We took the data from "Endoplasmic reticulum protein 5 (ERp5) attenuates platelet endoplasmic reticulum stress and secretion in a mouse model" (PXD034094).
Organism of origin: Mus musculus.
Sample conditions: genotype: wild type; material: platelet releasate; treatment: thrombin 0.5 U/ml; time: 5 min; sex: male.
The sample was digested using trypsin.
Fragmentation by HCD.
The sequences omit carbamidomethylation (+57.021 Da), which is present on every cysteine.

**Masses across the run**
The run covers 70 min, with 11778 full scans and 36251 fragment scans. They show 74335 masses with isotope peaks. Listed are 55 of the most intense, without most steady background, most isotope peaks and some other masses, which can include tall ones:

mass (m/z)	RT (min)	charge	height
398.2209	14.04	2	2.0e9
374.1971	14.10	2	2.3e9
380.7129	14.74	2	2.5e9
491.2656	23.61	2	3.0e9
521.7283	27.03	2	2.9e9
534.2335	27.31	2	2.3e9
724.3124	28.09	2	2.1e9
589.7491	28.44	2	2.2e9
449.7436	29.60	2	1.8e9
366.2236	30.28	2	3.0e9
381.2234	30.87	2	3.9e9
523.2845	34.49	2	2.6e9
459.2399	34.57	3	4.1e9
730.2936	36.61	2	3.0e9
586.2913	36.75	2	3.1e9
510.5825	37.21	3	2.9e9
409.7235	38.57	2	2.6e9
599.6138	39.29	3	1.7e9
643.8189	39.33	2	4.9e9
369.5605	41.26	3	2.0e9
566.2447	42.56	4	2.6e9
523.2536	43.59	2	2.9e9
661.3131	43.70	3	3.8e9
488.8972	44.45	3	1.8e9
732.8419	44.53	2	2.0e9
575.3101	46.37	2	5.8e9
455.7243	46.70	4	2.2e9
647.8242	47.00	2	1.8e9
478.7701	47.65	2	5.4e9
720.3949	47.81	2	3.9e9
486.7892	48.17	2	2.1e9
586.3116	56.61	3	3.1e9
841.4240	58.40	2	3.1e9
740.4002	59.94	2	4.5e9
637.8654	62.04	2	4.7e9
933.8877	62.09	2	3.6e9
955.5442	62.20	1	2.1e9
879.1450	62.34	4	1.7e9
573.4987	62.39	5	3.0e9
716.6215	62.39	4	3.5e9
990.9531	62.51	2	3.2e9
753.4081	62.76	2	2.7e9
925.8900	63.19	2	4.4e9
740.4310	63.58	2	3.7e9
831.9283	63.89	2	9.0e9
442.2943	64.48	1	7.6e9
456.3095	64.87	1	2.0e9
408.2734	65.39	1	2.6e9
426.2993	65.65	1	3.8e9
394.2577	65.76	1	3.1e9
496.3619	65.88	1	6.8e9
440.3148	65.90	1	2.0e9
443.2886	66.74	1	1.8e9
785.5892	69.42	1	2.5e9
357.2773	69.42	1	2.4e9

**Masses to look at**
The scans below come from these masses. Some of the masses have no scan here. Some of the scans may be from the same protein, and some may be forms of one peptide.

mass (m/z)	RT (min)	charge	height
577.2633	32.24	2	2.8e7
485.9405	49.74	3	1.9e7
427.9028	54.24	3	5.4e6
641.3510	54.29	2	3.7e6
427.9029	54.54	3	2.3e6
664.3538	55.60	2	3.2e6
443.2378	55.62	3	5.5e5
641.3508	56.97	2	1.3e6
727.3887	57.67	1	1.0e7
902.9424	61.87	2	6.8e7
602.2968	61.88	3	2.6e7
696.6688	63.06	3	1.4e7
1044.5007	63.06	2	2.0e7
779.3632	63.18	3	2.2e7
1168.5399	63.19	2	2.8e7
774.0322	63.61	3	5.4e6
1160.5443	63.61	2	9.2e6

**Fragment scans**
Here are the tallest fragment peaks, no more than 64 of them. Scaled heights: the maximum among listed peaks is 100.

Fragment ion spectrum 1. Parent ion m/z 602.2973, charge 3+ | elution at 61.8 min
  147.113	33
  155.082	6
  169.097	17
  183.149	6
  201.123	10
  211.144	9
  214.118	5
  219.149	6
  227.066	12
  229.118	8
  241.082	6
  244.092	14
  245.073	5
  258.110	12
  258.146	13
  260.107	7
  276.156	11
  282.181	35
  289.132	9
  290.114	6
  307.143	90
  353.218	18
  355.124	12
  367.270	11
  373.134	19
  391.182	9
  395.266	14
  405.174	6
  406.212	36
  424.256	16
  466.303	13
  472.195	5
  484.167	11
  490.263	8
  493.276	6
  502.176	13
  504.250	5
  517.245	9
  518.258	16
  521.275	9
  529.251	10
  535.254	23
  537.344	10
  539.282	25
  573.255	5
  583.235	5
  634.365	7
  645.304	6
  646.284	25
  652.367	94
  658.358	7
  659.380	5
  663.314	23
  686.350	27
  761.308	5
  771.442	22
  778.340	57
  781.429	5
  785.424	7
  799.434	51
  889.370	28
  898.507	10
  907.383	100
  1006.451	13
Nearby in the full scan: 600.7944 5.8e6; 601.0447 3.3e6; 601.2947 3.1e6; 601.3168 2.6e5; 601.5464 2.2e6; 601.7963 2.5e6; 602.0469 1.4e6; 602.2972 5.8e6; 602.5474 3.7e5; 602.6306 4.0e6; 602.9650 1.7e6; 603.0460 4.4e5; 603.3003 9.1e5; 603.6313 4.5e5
Match: LPAIAADFVEDQEVCK (near certain)
Peaks accounted for: [(907.383, "y7"), (652.367, "b7"), (307.143, "y2"), (778.340, "y6"), (799.434, "b8"), (406.212, "y3"), (282.181, "b3"), (147.113, "y1"), (889.370, "y7-H2O"), (539.282, "internal PAIAAD"), (646.284, "y5-NH3"), (535.254, "y4"), (663.314, "y5"), (771.442, "a8"), (373.134, "internal EDQ"), (353.218, "internal PAIA"), (169.097, "internal PA"), (424.256, "internal PAIAA"), (395.266, "b4"), (244.092, "internal DQ"), (502.176, "internal EDQE"), (466.303, "b5"), (1006.451, "y8"), (355.124, "internal EDQ-H2O"), (258.110, "internal QE"), (367.270, "a4"), (898.507, "b9"), (201.123, "internal VE-CO"), (537.344, "b6"), (289.132, "y2-H2O"), (211.144, "b2"), (517.245, "y4-H2O"), (229.118, "internal VE"), (260.107, "internal VC"), (183.149, "a2"), (405.174, "internal AADF"), (645.304, "y5-H2O"), (290.114, "y2-NH3"), (761.308, "y6-NH3"), (781.429, "b8-H2O")]

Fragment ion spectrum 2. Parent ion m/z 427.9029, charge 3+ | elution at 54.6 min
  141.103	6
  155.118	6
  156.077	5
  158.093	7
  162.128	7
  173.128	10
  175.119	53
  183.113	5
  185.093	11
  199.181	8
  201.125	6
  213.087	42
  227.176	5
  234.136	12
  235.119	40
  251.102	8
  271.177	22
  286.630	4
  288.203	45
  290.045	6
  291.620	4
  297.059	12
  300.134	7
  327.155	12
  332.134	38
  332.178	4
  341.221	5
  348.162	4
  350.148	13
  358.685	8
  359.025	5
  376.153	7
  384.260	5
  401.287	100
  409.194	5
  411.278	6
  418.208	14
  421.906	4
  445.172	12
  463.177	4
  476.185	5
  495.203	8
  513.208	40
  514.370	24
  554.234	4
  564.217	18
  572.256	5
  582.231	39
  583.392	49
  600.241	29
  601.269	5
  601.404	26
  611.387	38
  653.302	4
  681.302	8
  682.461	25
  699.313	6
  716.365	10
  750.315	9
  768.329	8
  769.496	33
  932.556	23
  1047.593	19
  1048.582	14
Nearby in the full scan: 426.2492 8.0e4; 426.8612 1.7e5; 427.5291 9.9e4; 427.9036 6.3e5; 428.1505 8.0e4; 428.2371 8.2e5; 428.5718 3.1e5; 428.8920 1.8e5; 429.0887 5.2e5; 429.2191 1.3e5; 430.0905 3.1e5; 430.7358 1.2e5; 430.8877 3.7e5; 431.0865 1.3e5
Match: HPDYSVS[Dehydrated]LLLR (very likely)
Peaks accounted for: [(401.287, "y3"), (175.119, "y1"), (583.392, "y5"), (288.203, "y2"), (213.087, "internal PD"), (513.208, "b4"), (235.119, "b2"), (582.231, "b5-H2O"), (332.134, "b3-H2O"), (769.496, "y7"), (600.241, "b5"), (682.461, "y6"), (514.370, "y4"), (932.556, "y8"), (271.177, "y2-NH3"), (1047.593, "y9"), (350.148, "b3"), (185.093, "internal PD-CO"), (750.315, "b7-H2O"), (681.302, "b6-H2O"), (199.181, "internal LL-CO"), (251.102, "internal YS"), (495.203, "b4-H2O"), (768.329, "b7"), (376.153, "internal PDY"), (158.093, "y1-NH3"), (699.313, "b6"), (155.118, "internal S[Dehydrated]L-CO"), (227.176, "internal LL"), (384.260, "y3-NH3"), (183.113, "internal S[Dehydrated]L"), (291.620, "b5-H2O^2")]

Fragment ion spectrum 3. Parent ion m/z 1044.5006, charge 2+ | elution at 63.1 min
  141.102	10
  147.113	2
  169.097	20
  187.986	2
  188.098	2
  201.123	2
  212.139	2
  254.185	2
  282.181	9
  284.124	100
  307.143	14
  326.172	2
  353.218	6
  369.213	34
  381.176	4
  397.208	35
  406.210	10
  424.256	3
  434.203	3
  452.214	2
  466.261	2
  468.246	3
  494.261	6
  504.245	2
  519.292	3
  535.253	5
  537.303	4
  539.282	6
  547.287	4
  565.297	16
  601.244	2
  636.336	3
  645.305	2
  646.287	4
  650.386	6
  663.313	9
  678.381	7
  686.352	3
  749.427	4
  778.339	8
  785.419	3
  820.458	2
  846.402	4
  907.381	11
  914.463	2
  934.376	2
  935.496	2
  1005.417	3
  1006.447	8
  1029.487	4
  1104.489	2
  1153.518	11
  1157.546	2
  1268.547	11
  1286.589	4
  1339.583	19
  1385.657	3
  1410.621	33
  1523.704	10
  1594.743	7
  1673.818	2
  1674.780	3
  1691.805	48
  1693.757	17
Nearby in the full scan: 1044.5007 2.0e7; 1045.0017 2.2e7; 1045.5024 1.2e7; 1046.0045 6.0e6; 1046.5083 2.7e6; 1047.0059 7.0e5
Relative to scan 1, the neutral mass is about 283.12 Da heavier. The peaks in common include scan 1's y1, y2, y3, y4, y5, y6, y7 and y8. Moved by the same mass: that scan's b2 to 494.261 (b5 here), b3 to 565.297 (b6 here), b4 to 678.381 (b7 here), b6 to 820.458 (b9 here).
Match: PADLPAIAADFVEDQEVCK (near certain)
Peaks accounted for: [(284.124, "b3"), (1691.805, "y15"), (397.208, "b4"), (369.213, "a4"), (1410.621, "y12"), (169.097, "b2"), (1339.583, "y11"), (565.297, "b6"), (307.143, "y2"), (1153.518, "y9"), (1268.547, "y10"), (907.381, "y7"), (1523.704, "y13"), (141.102, "a2"), (406.210, "y3"), (663.313, "y5"), (282.181, "internal LPA"), (1006.447, "y8"), (778.339, "y6"), (678.381, "b7"), (1594.743, "y14"), (650.386, "a7"), (353.218, "internal PAIA"), (494.261, "b5"), (539.282, "internal PAIAAD"), (535.253, "y4"), (547.287, "b6-H2O"), (846.402, "y15^2"), (646.287, "y5-NH3"), (537.303, "a6"), (424.256, "internal PAIAA"), (1674.780, "y15-NH3"), (147.113, "y1"), (326.172, "internal DLP"), (820.458, "b9"), (645.305, "y5-H2O")]

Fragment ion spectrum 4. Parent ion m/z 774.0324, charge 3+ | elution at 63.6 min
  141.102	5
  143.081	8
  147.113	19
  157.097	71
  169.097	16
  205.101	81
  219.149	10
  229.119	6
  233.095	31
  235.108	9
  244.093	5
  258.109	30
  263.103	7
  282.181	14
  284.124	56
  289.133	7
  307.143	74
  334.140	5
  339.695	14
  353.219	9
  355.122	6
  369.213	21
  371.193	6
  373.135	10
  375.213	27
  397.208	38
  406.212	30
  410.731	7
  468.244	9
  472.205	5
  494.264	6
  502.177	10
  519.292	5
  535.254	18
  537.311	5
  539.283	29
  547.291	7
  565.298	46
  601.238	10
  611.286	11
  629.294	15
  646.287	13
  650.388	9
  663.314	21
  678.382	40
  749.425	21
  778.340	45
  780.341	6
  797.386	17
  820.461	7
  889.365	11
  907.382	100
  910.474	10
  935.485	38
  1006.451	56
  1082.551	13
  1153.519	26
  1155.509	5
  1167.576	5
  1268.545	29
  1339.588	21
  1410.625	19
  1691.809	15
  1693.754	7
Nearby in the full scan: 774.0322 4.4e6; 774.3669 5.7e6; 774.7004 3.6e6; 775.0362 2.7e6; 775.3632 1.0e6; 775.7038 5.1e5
Compared with scan 3, this peptide measures about 232.09 Da heavier. Recurring here: scan 3's y6, y7, y8, y9, y10, y11, y12 and y15. Moved by the same mass: that scan's b4 to 629.294 (b6 here), b6 to 797.386 (b8 here), b7 to 910.474 (b9 here).
Match: TMPADLPAIAADFVEDQEVCK (near certain)
Peaks accounted for: [(907.382, "y7"), (205.101, "a2"), (307.143, "y2"), (1006.451, "y8"), (284.124, "internal PAD"), (565.298, "internal PADLPA"), (778.340, "y6"), (397.208, "internal PADL"), (233.095, "b2"), (406.212, "y3"), (258.109, "internal QE"), (1268.545, "y10"), (539.283, "internal PAIAAD"), (1153.519, "y9"), (663.314, "y5"), (1339.588, "y11"), (1410.625, "y12"), (147.113, "y1"), (535.254, "y4"), (797.386, "b8"), (169.097, "internal PA"), (1691.809, "y15"), (629.294, "b6"), (282.181, "internal LPA"), (646.287, "y5-NH3"), (889.365, "y7-H2O"), (611.286, "b6-H2O"), (502.177, "internal EDQE"), (373.135, "internal EDQ"), (910.474, "b9"), (353.219, "internal PAIA"), (235.108, "internal DF-CO"), (143.081, "internal AA"), (289.133, "y2-H2O"), (263.103, "internal DF"), (229.119, "internal DL"), (494.264, "internal PADLP"), (371.193, "internal IAAD"), (244.093, "internal DQ"), (472.205, "internal VEDQ"), (1167.576, "b12"), (334.140, "internal ADF"), (141.102, "internal PA-CO")]

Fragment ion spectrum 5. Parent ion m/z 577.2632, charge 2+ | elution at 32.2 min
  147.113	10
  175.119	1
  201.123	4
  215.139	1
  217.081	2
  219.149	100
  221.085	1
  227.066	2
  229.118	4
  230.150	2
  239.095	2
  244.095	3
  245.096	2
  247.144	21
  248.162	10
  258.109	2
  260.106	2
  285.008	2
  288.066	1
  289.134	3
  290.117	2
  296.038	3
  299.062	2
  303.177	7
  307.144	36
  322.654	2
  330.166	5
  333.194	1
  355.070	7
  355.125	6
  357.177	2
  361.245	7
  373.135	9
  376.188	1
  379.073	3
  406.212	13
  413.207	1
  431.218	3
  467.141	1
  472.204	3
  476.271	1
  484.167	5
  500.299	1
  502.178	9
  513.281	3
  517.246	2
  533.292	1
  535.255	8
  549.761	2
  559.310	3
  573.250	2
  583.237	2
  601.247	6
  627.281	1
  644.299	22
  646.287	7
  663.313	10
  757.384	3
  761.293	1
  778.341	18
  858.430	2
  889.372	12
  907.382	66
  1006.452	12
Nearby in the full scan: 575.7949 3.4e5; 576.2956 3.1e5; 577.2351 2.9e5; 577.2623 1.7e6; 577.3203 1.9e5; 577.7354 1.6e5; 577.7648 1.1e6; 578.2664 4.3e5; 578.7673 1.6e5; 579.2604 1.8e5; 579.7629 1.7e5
Compared with scan 1, the neutral mass is about 651.36 Da lighter. Shared peaks include that scan's y1, y2, y3, y4, y5, y6, y7 and y8. Moved by the same mass: scan 1's b9 to 247.144 (b2 here).
Match: FVEDQEVCK (near certain)
Peaks accounted for: [(219.149, "a2"), (907.382, "y7"), (307.144, "y2"), (247.144, "b2"), (778.341, "y6"), (406.212, "y3"), (889.372, "y7-H2O"), (1006.452, "y8"), (663.313, "y5"), (147.113, "y1"), (502.178, "internal EDQE"), (373.135, "internal EDQ"), (535.255, "y4"), (646.287, "y5-NH3"), (355.125, "internal EDQ-H2O"), (229.118, "internal VE"), (201.123, "internal VE-CO"), (289.134, "y2-H2O"), (472.204, "internal VEDQ"), (258.109, "internal QE"), (260.106, "internal VC"), (517.246, "y4-H2O"), (357.177, "internal QEV"), (290.117, "y2-NH3"), (376.188, "b3")]

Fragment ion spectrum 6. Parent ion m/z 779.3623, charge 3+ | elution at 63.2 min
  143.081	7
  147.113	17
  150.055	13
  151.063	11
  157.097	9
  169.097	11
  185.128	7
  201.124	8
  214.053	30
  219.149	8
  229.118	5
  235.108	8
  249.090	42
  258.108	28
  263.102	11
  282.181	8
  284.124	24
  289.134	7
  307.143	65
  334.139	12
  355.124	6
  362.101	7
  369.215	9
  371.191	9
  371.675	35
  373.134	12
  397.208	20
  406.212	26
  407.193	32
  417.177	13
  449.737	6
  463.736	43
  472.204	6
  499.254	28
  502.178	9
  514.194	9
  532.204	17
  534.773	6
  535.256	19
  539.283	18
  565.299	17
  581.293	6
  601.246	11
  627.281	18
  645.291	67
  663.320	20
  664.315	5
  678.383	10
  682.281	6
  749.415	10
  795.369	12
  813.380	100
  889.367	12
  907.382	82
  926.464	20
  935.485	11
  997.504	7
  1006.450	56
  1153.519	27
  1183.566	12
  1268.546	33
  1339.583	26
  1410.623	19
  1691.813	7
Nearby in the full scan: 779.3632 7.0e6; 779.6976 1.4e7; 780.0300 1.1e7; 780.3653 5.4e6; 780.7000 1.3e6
Compared with scan 4, this peptide measures about 15.99 Da heavier. The peaks in common include that scan's y3, y4, y7, y8, y9, y10, y11 and y12. Moved by the same mass: that scan's b2 to 249.090, b6 to 645.291, b8 to 813.380, b9 to 926.464, b12 to 1183.566.
Match: TM[Oxidation]PADLPAIAADFVEDQEVCK (near certain)
Peaks accounted for: [(813.380, "b8"), (907.382, "y7"), (645.291, "b6"), (307.143, "y2"), (1006.450, "y8"), (249.090, "b2"), (1268.546, "y10"), (258.108, "internal QE"), (1153.519, "y9"), (1339.583, "y11"), (406.212, "y3"), (284.124, "internal PAD"), (926.464, "b9"), (397.208, "internal PADL"), (1410.623, "y12"), (535.256, "y4"), (627.281, "b6-H2O"), (539.283, "internal PAIAAD"), (147.113, "y1"), (532.204, "b5"), (565.299, "internal PADLPA"), (417.177, "b4"), (795.369, "b8-H2O"), (889.367, "y7-H2O"), (373.134, "internal EDQ"), (1183.566, "b12"), (334.139, "internal ADF"), (169.097, "internal PA"), (263.102, "internal DF"), (371.191, "internal IAAD"), (502.178, "internal EDQE"), (514.194, "b5-H2O"), (235.108, "internal DF-CO"), (282.181, "internal LPA"), (201.124, "internal DL-CO"), (185.128, "internal AI"), (143.081, "internal AA"), (289.134, "y2-H2O"), (997.504, "b10"), (581.293, "b6-CH4SO"), (472.204, "internal VEDQ"), (355.124, "internal EDQ-H2O"), (664.315, "y18^3"), (229.118, "internal DL")]

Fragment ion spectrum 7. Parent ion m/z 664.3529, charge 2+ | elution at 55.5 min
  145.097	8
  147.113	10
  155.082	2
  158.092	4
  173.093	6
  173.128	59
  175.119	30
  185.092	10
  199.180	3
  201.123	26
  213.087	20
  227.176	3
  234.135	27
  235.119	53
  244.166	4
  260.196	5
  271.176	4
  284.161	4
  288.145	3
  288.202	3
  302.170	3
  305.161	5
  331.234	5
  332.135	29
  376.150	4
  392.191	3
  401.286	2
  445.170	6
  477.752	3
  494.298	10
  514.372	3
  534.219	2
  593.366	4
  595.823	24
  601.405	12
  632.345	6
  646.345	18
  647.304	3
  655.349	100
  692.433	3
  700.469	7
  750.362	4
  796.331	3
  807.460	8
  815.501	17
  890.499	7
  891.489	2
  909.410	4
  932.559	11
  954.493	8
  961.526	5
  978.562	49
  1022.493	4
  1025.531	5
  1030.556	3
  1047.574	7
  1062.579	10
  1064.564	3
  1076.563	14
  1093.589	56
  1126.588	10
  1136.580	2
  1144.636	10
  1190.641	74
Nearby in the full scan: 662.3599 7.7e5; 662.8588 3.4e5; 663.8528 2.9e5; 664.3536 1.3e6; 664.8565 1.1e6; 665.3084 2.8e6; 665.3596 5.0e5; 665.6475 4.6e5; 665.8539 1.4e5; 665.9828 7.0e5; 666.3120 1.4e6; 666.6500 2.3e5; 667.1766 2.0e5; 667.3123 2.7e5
Against scan 2, the neutral mass is about 46.00 Da heavier. The peaks in common include scan 2's b2, y1, y2, y3 and y4. Shifted by that mass: scan 2's y7 to 815.501, y8 to 978.562, y9 to 1093.589.
Match: HPDYS[Formyl]VSLLLR (very likely)
Peaks accounted for: [(655.349, "prec-H2O^2"), (1190.641, "y10"), (173.128, "internal SL-CO"), (1093.589, "y9"), (235.119, "b2"), (978.562, "y8"), (175.119, "y1"), (332.135, "b3-H2O"), (201.123, "internal SL"), (595.823, "y10^2"), (213.087, "internal PD"), (815.501, "y7"), (1076.563, "y9-NH3"), (601.405, "y5"), (185.092, "internal PD-CO"), (700.469, "y6"), (961.526, "y8-NH3"), (1022.493, "b9-H2O"), (376.150, "internal PDY"), (271.176, "y2-NH3"), (909.410, "b8-H2O"), (158.092, "y1-NH3"), (199.180, "internal LL-CO"), (227.176, "internal LL"), (288.202, "y2"), (796.331, "b7-H2O"), (514.372, "y4"), (401.286, "y3")]

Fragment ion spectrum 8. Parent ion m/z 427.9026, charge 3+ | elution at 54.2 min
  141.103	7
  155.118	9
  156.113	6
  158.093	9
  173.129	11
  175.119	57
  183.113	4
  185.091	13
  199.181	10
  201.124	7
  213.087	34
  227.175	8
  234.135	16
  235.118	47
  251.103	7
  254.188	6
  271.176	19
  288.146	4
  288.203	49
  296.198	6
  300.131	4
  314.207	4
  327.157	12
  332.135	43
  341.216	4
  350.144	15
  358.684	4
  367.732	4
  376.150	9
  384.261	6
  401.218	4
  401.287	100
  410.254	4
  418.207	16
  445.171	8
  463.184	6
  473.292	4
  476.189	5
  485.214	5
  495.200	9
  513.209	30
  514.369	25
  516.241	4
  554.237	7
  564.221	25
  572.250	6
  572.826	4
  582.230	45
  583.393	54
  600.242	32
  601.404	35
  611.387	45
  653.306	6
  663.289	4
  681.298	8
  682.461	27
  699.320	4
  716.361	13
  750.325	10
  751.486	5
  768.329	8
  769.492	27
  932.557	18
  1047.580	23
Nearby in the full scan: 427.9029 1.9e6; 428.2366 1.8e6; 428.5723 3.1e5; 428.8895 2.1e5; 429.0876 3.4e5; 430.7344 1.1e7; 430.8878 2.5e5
Match: HPDYSVS[Dehydrated]LLLR (toss-up) / HPDYS[Dehydrated]VSLLLR (long shot)
Peaks accounted for (first sequence): [(401.287, "y3"), (175.119, "y1"), (583.393, "y5"), (288.203, "y2"), (235.118, "b2"), (582.230, "b5-H2O"), (332.135, "b3-H2O"), (213.087, "internal PD"), (600.242, "b5"), (513.209, "b4"), (682.461, "y6"), (769.492, "y7"), (514.369, "y4"), (1047.580, "y9"), (271.176, "y2-NH3"), (932.557, "y8"), (350.144, "b3"), (185.091, "internal PD-CO"), (750.325, "b7-H2O"), (199.181, "internal LL-CO"), (155.118, "internal S[Dehydrated]L-CO"), (495.200, "b4-H2O"), (376.150, "internal PDY"), (158.093, "y1-NH3"), (768.329, "b7"), (227.175, "internal LL"), (681.298, "b6-H2O"), (251.103, "internal YS"), (463.184, "internal PDYS"), (572.250, "a5"), (384.261, "y3-NH3"), (296.198, "internal S[Dehydrated]LL"), (485.214, "a4"), (751.486, "y7-H2O"), (572.826, "y10^2"), (183.113, "internal S[Dehydrated]L")]

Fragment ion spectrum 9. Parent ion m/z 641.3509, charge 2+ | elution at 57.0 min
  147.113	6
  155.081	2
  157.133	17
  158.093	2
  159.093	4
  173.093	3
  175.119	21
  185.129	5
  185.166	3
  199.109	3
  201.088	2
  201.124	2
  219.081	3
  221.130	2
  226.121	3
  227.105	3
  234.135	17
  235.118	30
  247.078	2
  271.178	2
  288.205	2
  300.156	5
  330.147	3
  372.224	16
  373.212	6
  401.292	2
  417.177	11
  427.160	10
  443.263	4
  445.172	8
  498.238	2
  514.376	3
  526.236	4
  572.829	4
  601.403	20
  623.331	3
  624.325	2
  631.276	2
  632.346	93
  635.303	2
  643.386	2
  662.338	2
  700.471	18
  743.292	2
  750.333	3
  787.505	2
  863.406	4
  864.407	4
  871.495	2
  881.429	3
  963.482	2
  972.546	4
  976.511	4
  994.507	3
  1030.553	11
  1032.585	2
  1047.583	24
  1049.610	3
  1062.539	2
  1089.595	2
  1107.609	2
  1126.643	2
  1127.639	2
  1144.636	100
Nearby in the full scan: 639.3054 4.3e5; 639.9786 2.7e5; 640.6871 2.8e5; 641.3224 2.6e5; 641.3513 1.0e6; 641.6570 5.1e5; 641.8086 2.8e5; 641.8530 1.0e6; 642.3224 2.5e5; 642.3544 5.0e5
Same neutral mass as scan 2, at another charge, but 2 min later. A modification may sit on another residue here, which would move the fragments between the two sites. Recurring here: scan 2's b2, y1, y2, y3, y4 and y9.
Match: HPD[Dehydrated]YSVSLLLR (very likely)
Peaks accounted for: [(1144.636, "y10"), (632.346, "prec-H2O^2"), (235.118, "b2"), (1047.583, "y9"), (175.119, "y1"), (601.403, "y5"), (700.471, "y6"), (1030.553, "y9-NH3"), (445.172, "internal PD[Dehydrated]YS"), (864.407, "b8-H2O isotope"), (863.406, "b8-H2O"), (572.829, "y10^2"), (750.333, "b7-H2O"), (514.376, "y4"), (881.429, "b8"), (994.507, "b9"), (271.178, "y2-NH3"), (1127.639, "y10-H2O isotope"), (1126.643, "y10-H2O"), (401.292, "y3"), (201.124, "internal SL"), (288.205, "y2"), (631.276, "internal PD[Dehydrated]YSVS"), (158.093, "y1-NH3"), (787.505, "y7")]

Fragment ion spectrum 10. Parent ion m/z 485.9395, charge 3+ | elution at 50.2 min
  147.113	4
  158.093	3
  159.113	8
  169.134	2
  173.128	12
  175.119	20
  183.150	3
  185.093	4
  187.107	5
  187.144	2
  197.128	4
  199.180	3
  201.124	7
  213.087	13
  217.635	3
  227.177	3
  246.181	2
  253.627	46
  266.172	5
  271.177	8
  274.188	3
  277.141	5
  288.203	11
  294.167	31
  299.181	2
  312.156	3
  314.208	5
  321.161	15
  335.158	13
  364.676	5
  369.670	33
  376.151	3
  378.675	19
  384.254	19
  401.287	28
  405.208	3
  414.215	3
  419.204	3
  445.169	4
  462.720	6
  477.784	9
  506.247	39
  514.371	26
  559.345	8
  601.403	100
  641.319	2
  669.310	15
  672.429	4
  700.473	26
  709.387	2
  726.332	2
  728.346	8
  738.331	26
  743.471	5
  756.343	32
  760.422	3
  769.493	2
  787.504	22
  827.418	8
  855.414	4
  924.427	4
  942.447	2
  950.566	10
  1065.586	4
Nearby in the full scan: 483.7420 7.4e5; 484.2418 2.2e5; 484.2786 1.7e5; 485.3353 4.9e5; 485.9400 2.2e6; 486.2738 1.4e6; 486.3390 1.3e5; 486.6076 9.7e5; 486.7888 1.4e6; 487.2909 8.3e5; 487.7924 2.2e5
Against scan 7, this peptide measures about 128.11 Da heavier. Shared peaks include that scan's y1, y2, y3, y4, y5 and y6.
Match: RHPDYSVSLLLR (near certain)
Peaks accounted for: [(601.403, "y5"), (253.627, "b4^2"), (506.247, "b4"), (369.670, "b6-H2O^2"), (756.343, "b6"), (294.167, "b2"), (401.287, "y3"), (738.331, "b6-H2O"), (700.473, "y6"), (514.371, "y4"), (787.504, "y7"), (175.119, "y1"), (378.675, "b6^2"), (669.310, "b5"), (213.087, "internal PD"), (335.158, "b5^2"), (173.128, "internal SL-CO"), (288.203, "y2"), (950.566, "y8"), (728.346, "a6"), (827.418, "a7"), (271.177, "y2-NH3"), (201.124, "internal SL"), (462.720, "b8-H2O^2"), (277.141, "b2-NH3"), (187.107, "b3-H2O^2"), (314.208, "internal SLL"), (266.172, "a2"), (1065.586, "y9"), (855.414, "b7"), (924.427, "b8-H2O"), (185.093, "internal PD-CO"), (227.177, "internal LL"), (199.180, "internal LL-CO"), (158.093, "y1-NH3"), (419.204, "b7-H2O^2"), (376.151, "internal PDY"), (942.447, "b8"), (769.493, "y7-H2O"), (641.319, "a5")]

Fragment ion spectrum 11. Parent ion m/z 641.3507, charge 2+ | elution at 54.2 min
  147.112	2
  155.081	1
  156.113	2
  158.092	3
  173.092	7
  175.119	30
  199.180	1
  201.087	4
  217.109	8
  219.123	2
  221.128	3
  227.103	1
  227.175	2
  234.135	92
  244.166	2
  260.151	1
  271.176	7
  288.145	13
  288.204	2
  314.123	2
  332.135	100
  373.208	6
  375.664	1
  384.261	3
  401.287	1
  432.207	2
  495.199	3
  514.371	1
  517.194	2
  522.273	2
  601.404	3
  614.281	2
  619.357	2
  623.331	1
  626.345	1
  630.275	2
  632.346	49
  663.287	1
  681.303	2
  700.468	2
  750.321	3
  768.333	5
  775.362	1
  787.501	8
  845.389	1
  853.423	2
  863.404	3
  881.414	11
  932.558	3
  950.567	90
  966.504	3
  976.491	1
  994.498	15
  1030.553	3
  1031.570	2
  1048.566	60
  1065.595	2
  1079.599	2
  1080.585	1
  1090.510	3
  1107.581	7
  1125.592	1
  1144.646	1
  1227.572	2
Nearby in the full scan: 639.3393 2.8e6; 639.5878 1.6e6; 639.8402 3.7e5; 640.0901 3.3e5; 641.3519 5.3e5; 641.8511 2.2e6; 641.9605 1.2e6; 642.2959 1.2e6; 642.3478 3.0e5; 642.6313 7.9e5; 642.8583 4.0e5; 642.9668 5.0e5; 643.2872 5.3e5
Match: HPD[Dehydrated]YSVSLLLR (toss-up)
Peaks accounted for: [(332.135, "b3"), (950.567, "y8"), (632.346, "prec-H2O^2"), (175.119, "y1"), (994.498, "b9"), (881.414, "b8"), (787.501, "y7"), (217.109, "b2-H2O"), (1107.581, "b10"), (271.176, "y2-NH3"), (768.333, "b7"), (495.199, "b4"), (158.092, "y1-NH3"), (1030.553, "y9-NH3"), (601.404, "y5"), (966.504, "a9"), (384.261, "y3-NH3"), (750.321, "b7-H2O"), (863.404, "b8-H2O"), (932.558, "y8-H2O"), (853.423, "a8"), (314.123, "b3-H2O"), (288.204, "y2"), (432.207, "b8-H2O^2"), (700.468, "y6"), (227.175, "internal LL"), (681.303, "b6"), (976.491, "b9-H2O"), (663.287, "b6-H2O"), (375.664, "b7-H2O^2"), (401.287, "y3"), (1144.646, "y10"), (514.371, "y4"), (199.180, "internal LL-CO")]

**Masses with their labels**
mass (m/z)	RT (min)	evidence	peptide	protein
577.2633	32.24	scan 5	FVEDQEVCK	Alb
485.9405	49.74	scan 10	RHPDYSVSLLLR	Alb
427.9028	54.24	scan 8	HPDYSVS[Dehydrated]LLLR (only a guess)	Alb, if the peptide is right
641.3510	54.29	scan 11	HPD[Dehydrated]YSVSLLLR (only a guess)	Alb, if the peptide is right
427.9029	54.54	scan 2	HPDYSVS[Dehydrated]LLLR	Alb
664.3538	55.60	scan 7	HPDYS[Formyl]VSLLLR	Alb
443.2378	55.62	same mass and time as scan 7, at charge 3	HPDYS[Formyl]VSLLLR	Alb
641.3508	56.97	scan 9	HPD[Dehydrated]YSVSLLLR	Alb
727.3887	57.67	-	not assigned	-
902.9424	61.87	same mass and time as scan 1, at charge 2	LPAIAADFVEDQEVCK	Alb
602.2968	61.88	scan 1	LPAIAADFVEDQEVCK	Alb
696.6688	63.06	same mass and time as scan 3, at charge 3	PADLPAIAADFVEDQEVCK	Alb
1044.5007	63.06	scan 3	PADLPAIAADFVEDQEVCK	Alb
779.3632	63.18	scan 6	TM[Oxidation]PADLPAIAADFVEDQEVCK	Alb
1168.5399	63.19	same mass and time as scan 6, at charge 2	TM[Oxidation]PADLPAIAADFVEDQEVCK	Alb
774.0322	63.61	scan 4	TMPADLPAIAADFVEDQEVCK	Alb
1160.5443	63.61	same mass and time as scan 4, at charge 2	TMPADLPAIAADFVEDQEVCK	Alb

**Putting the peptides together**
- Scans 1, 2, 3, 4, 5, 6, 7, 9 and 10: 6 peptides of Albumin (Alb, P07724). These scans cover residues 321-341 and 361-372 of its 608 residues. Scans 8 and 11 may belong here too.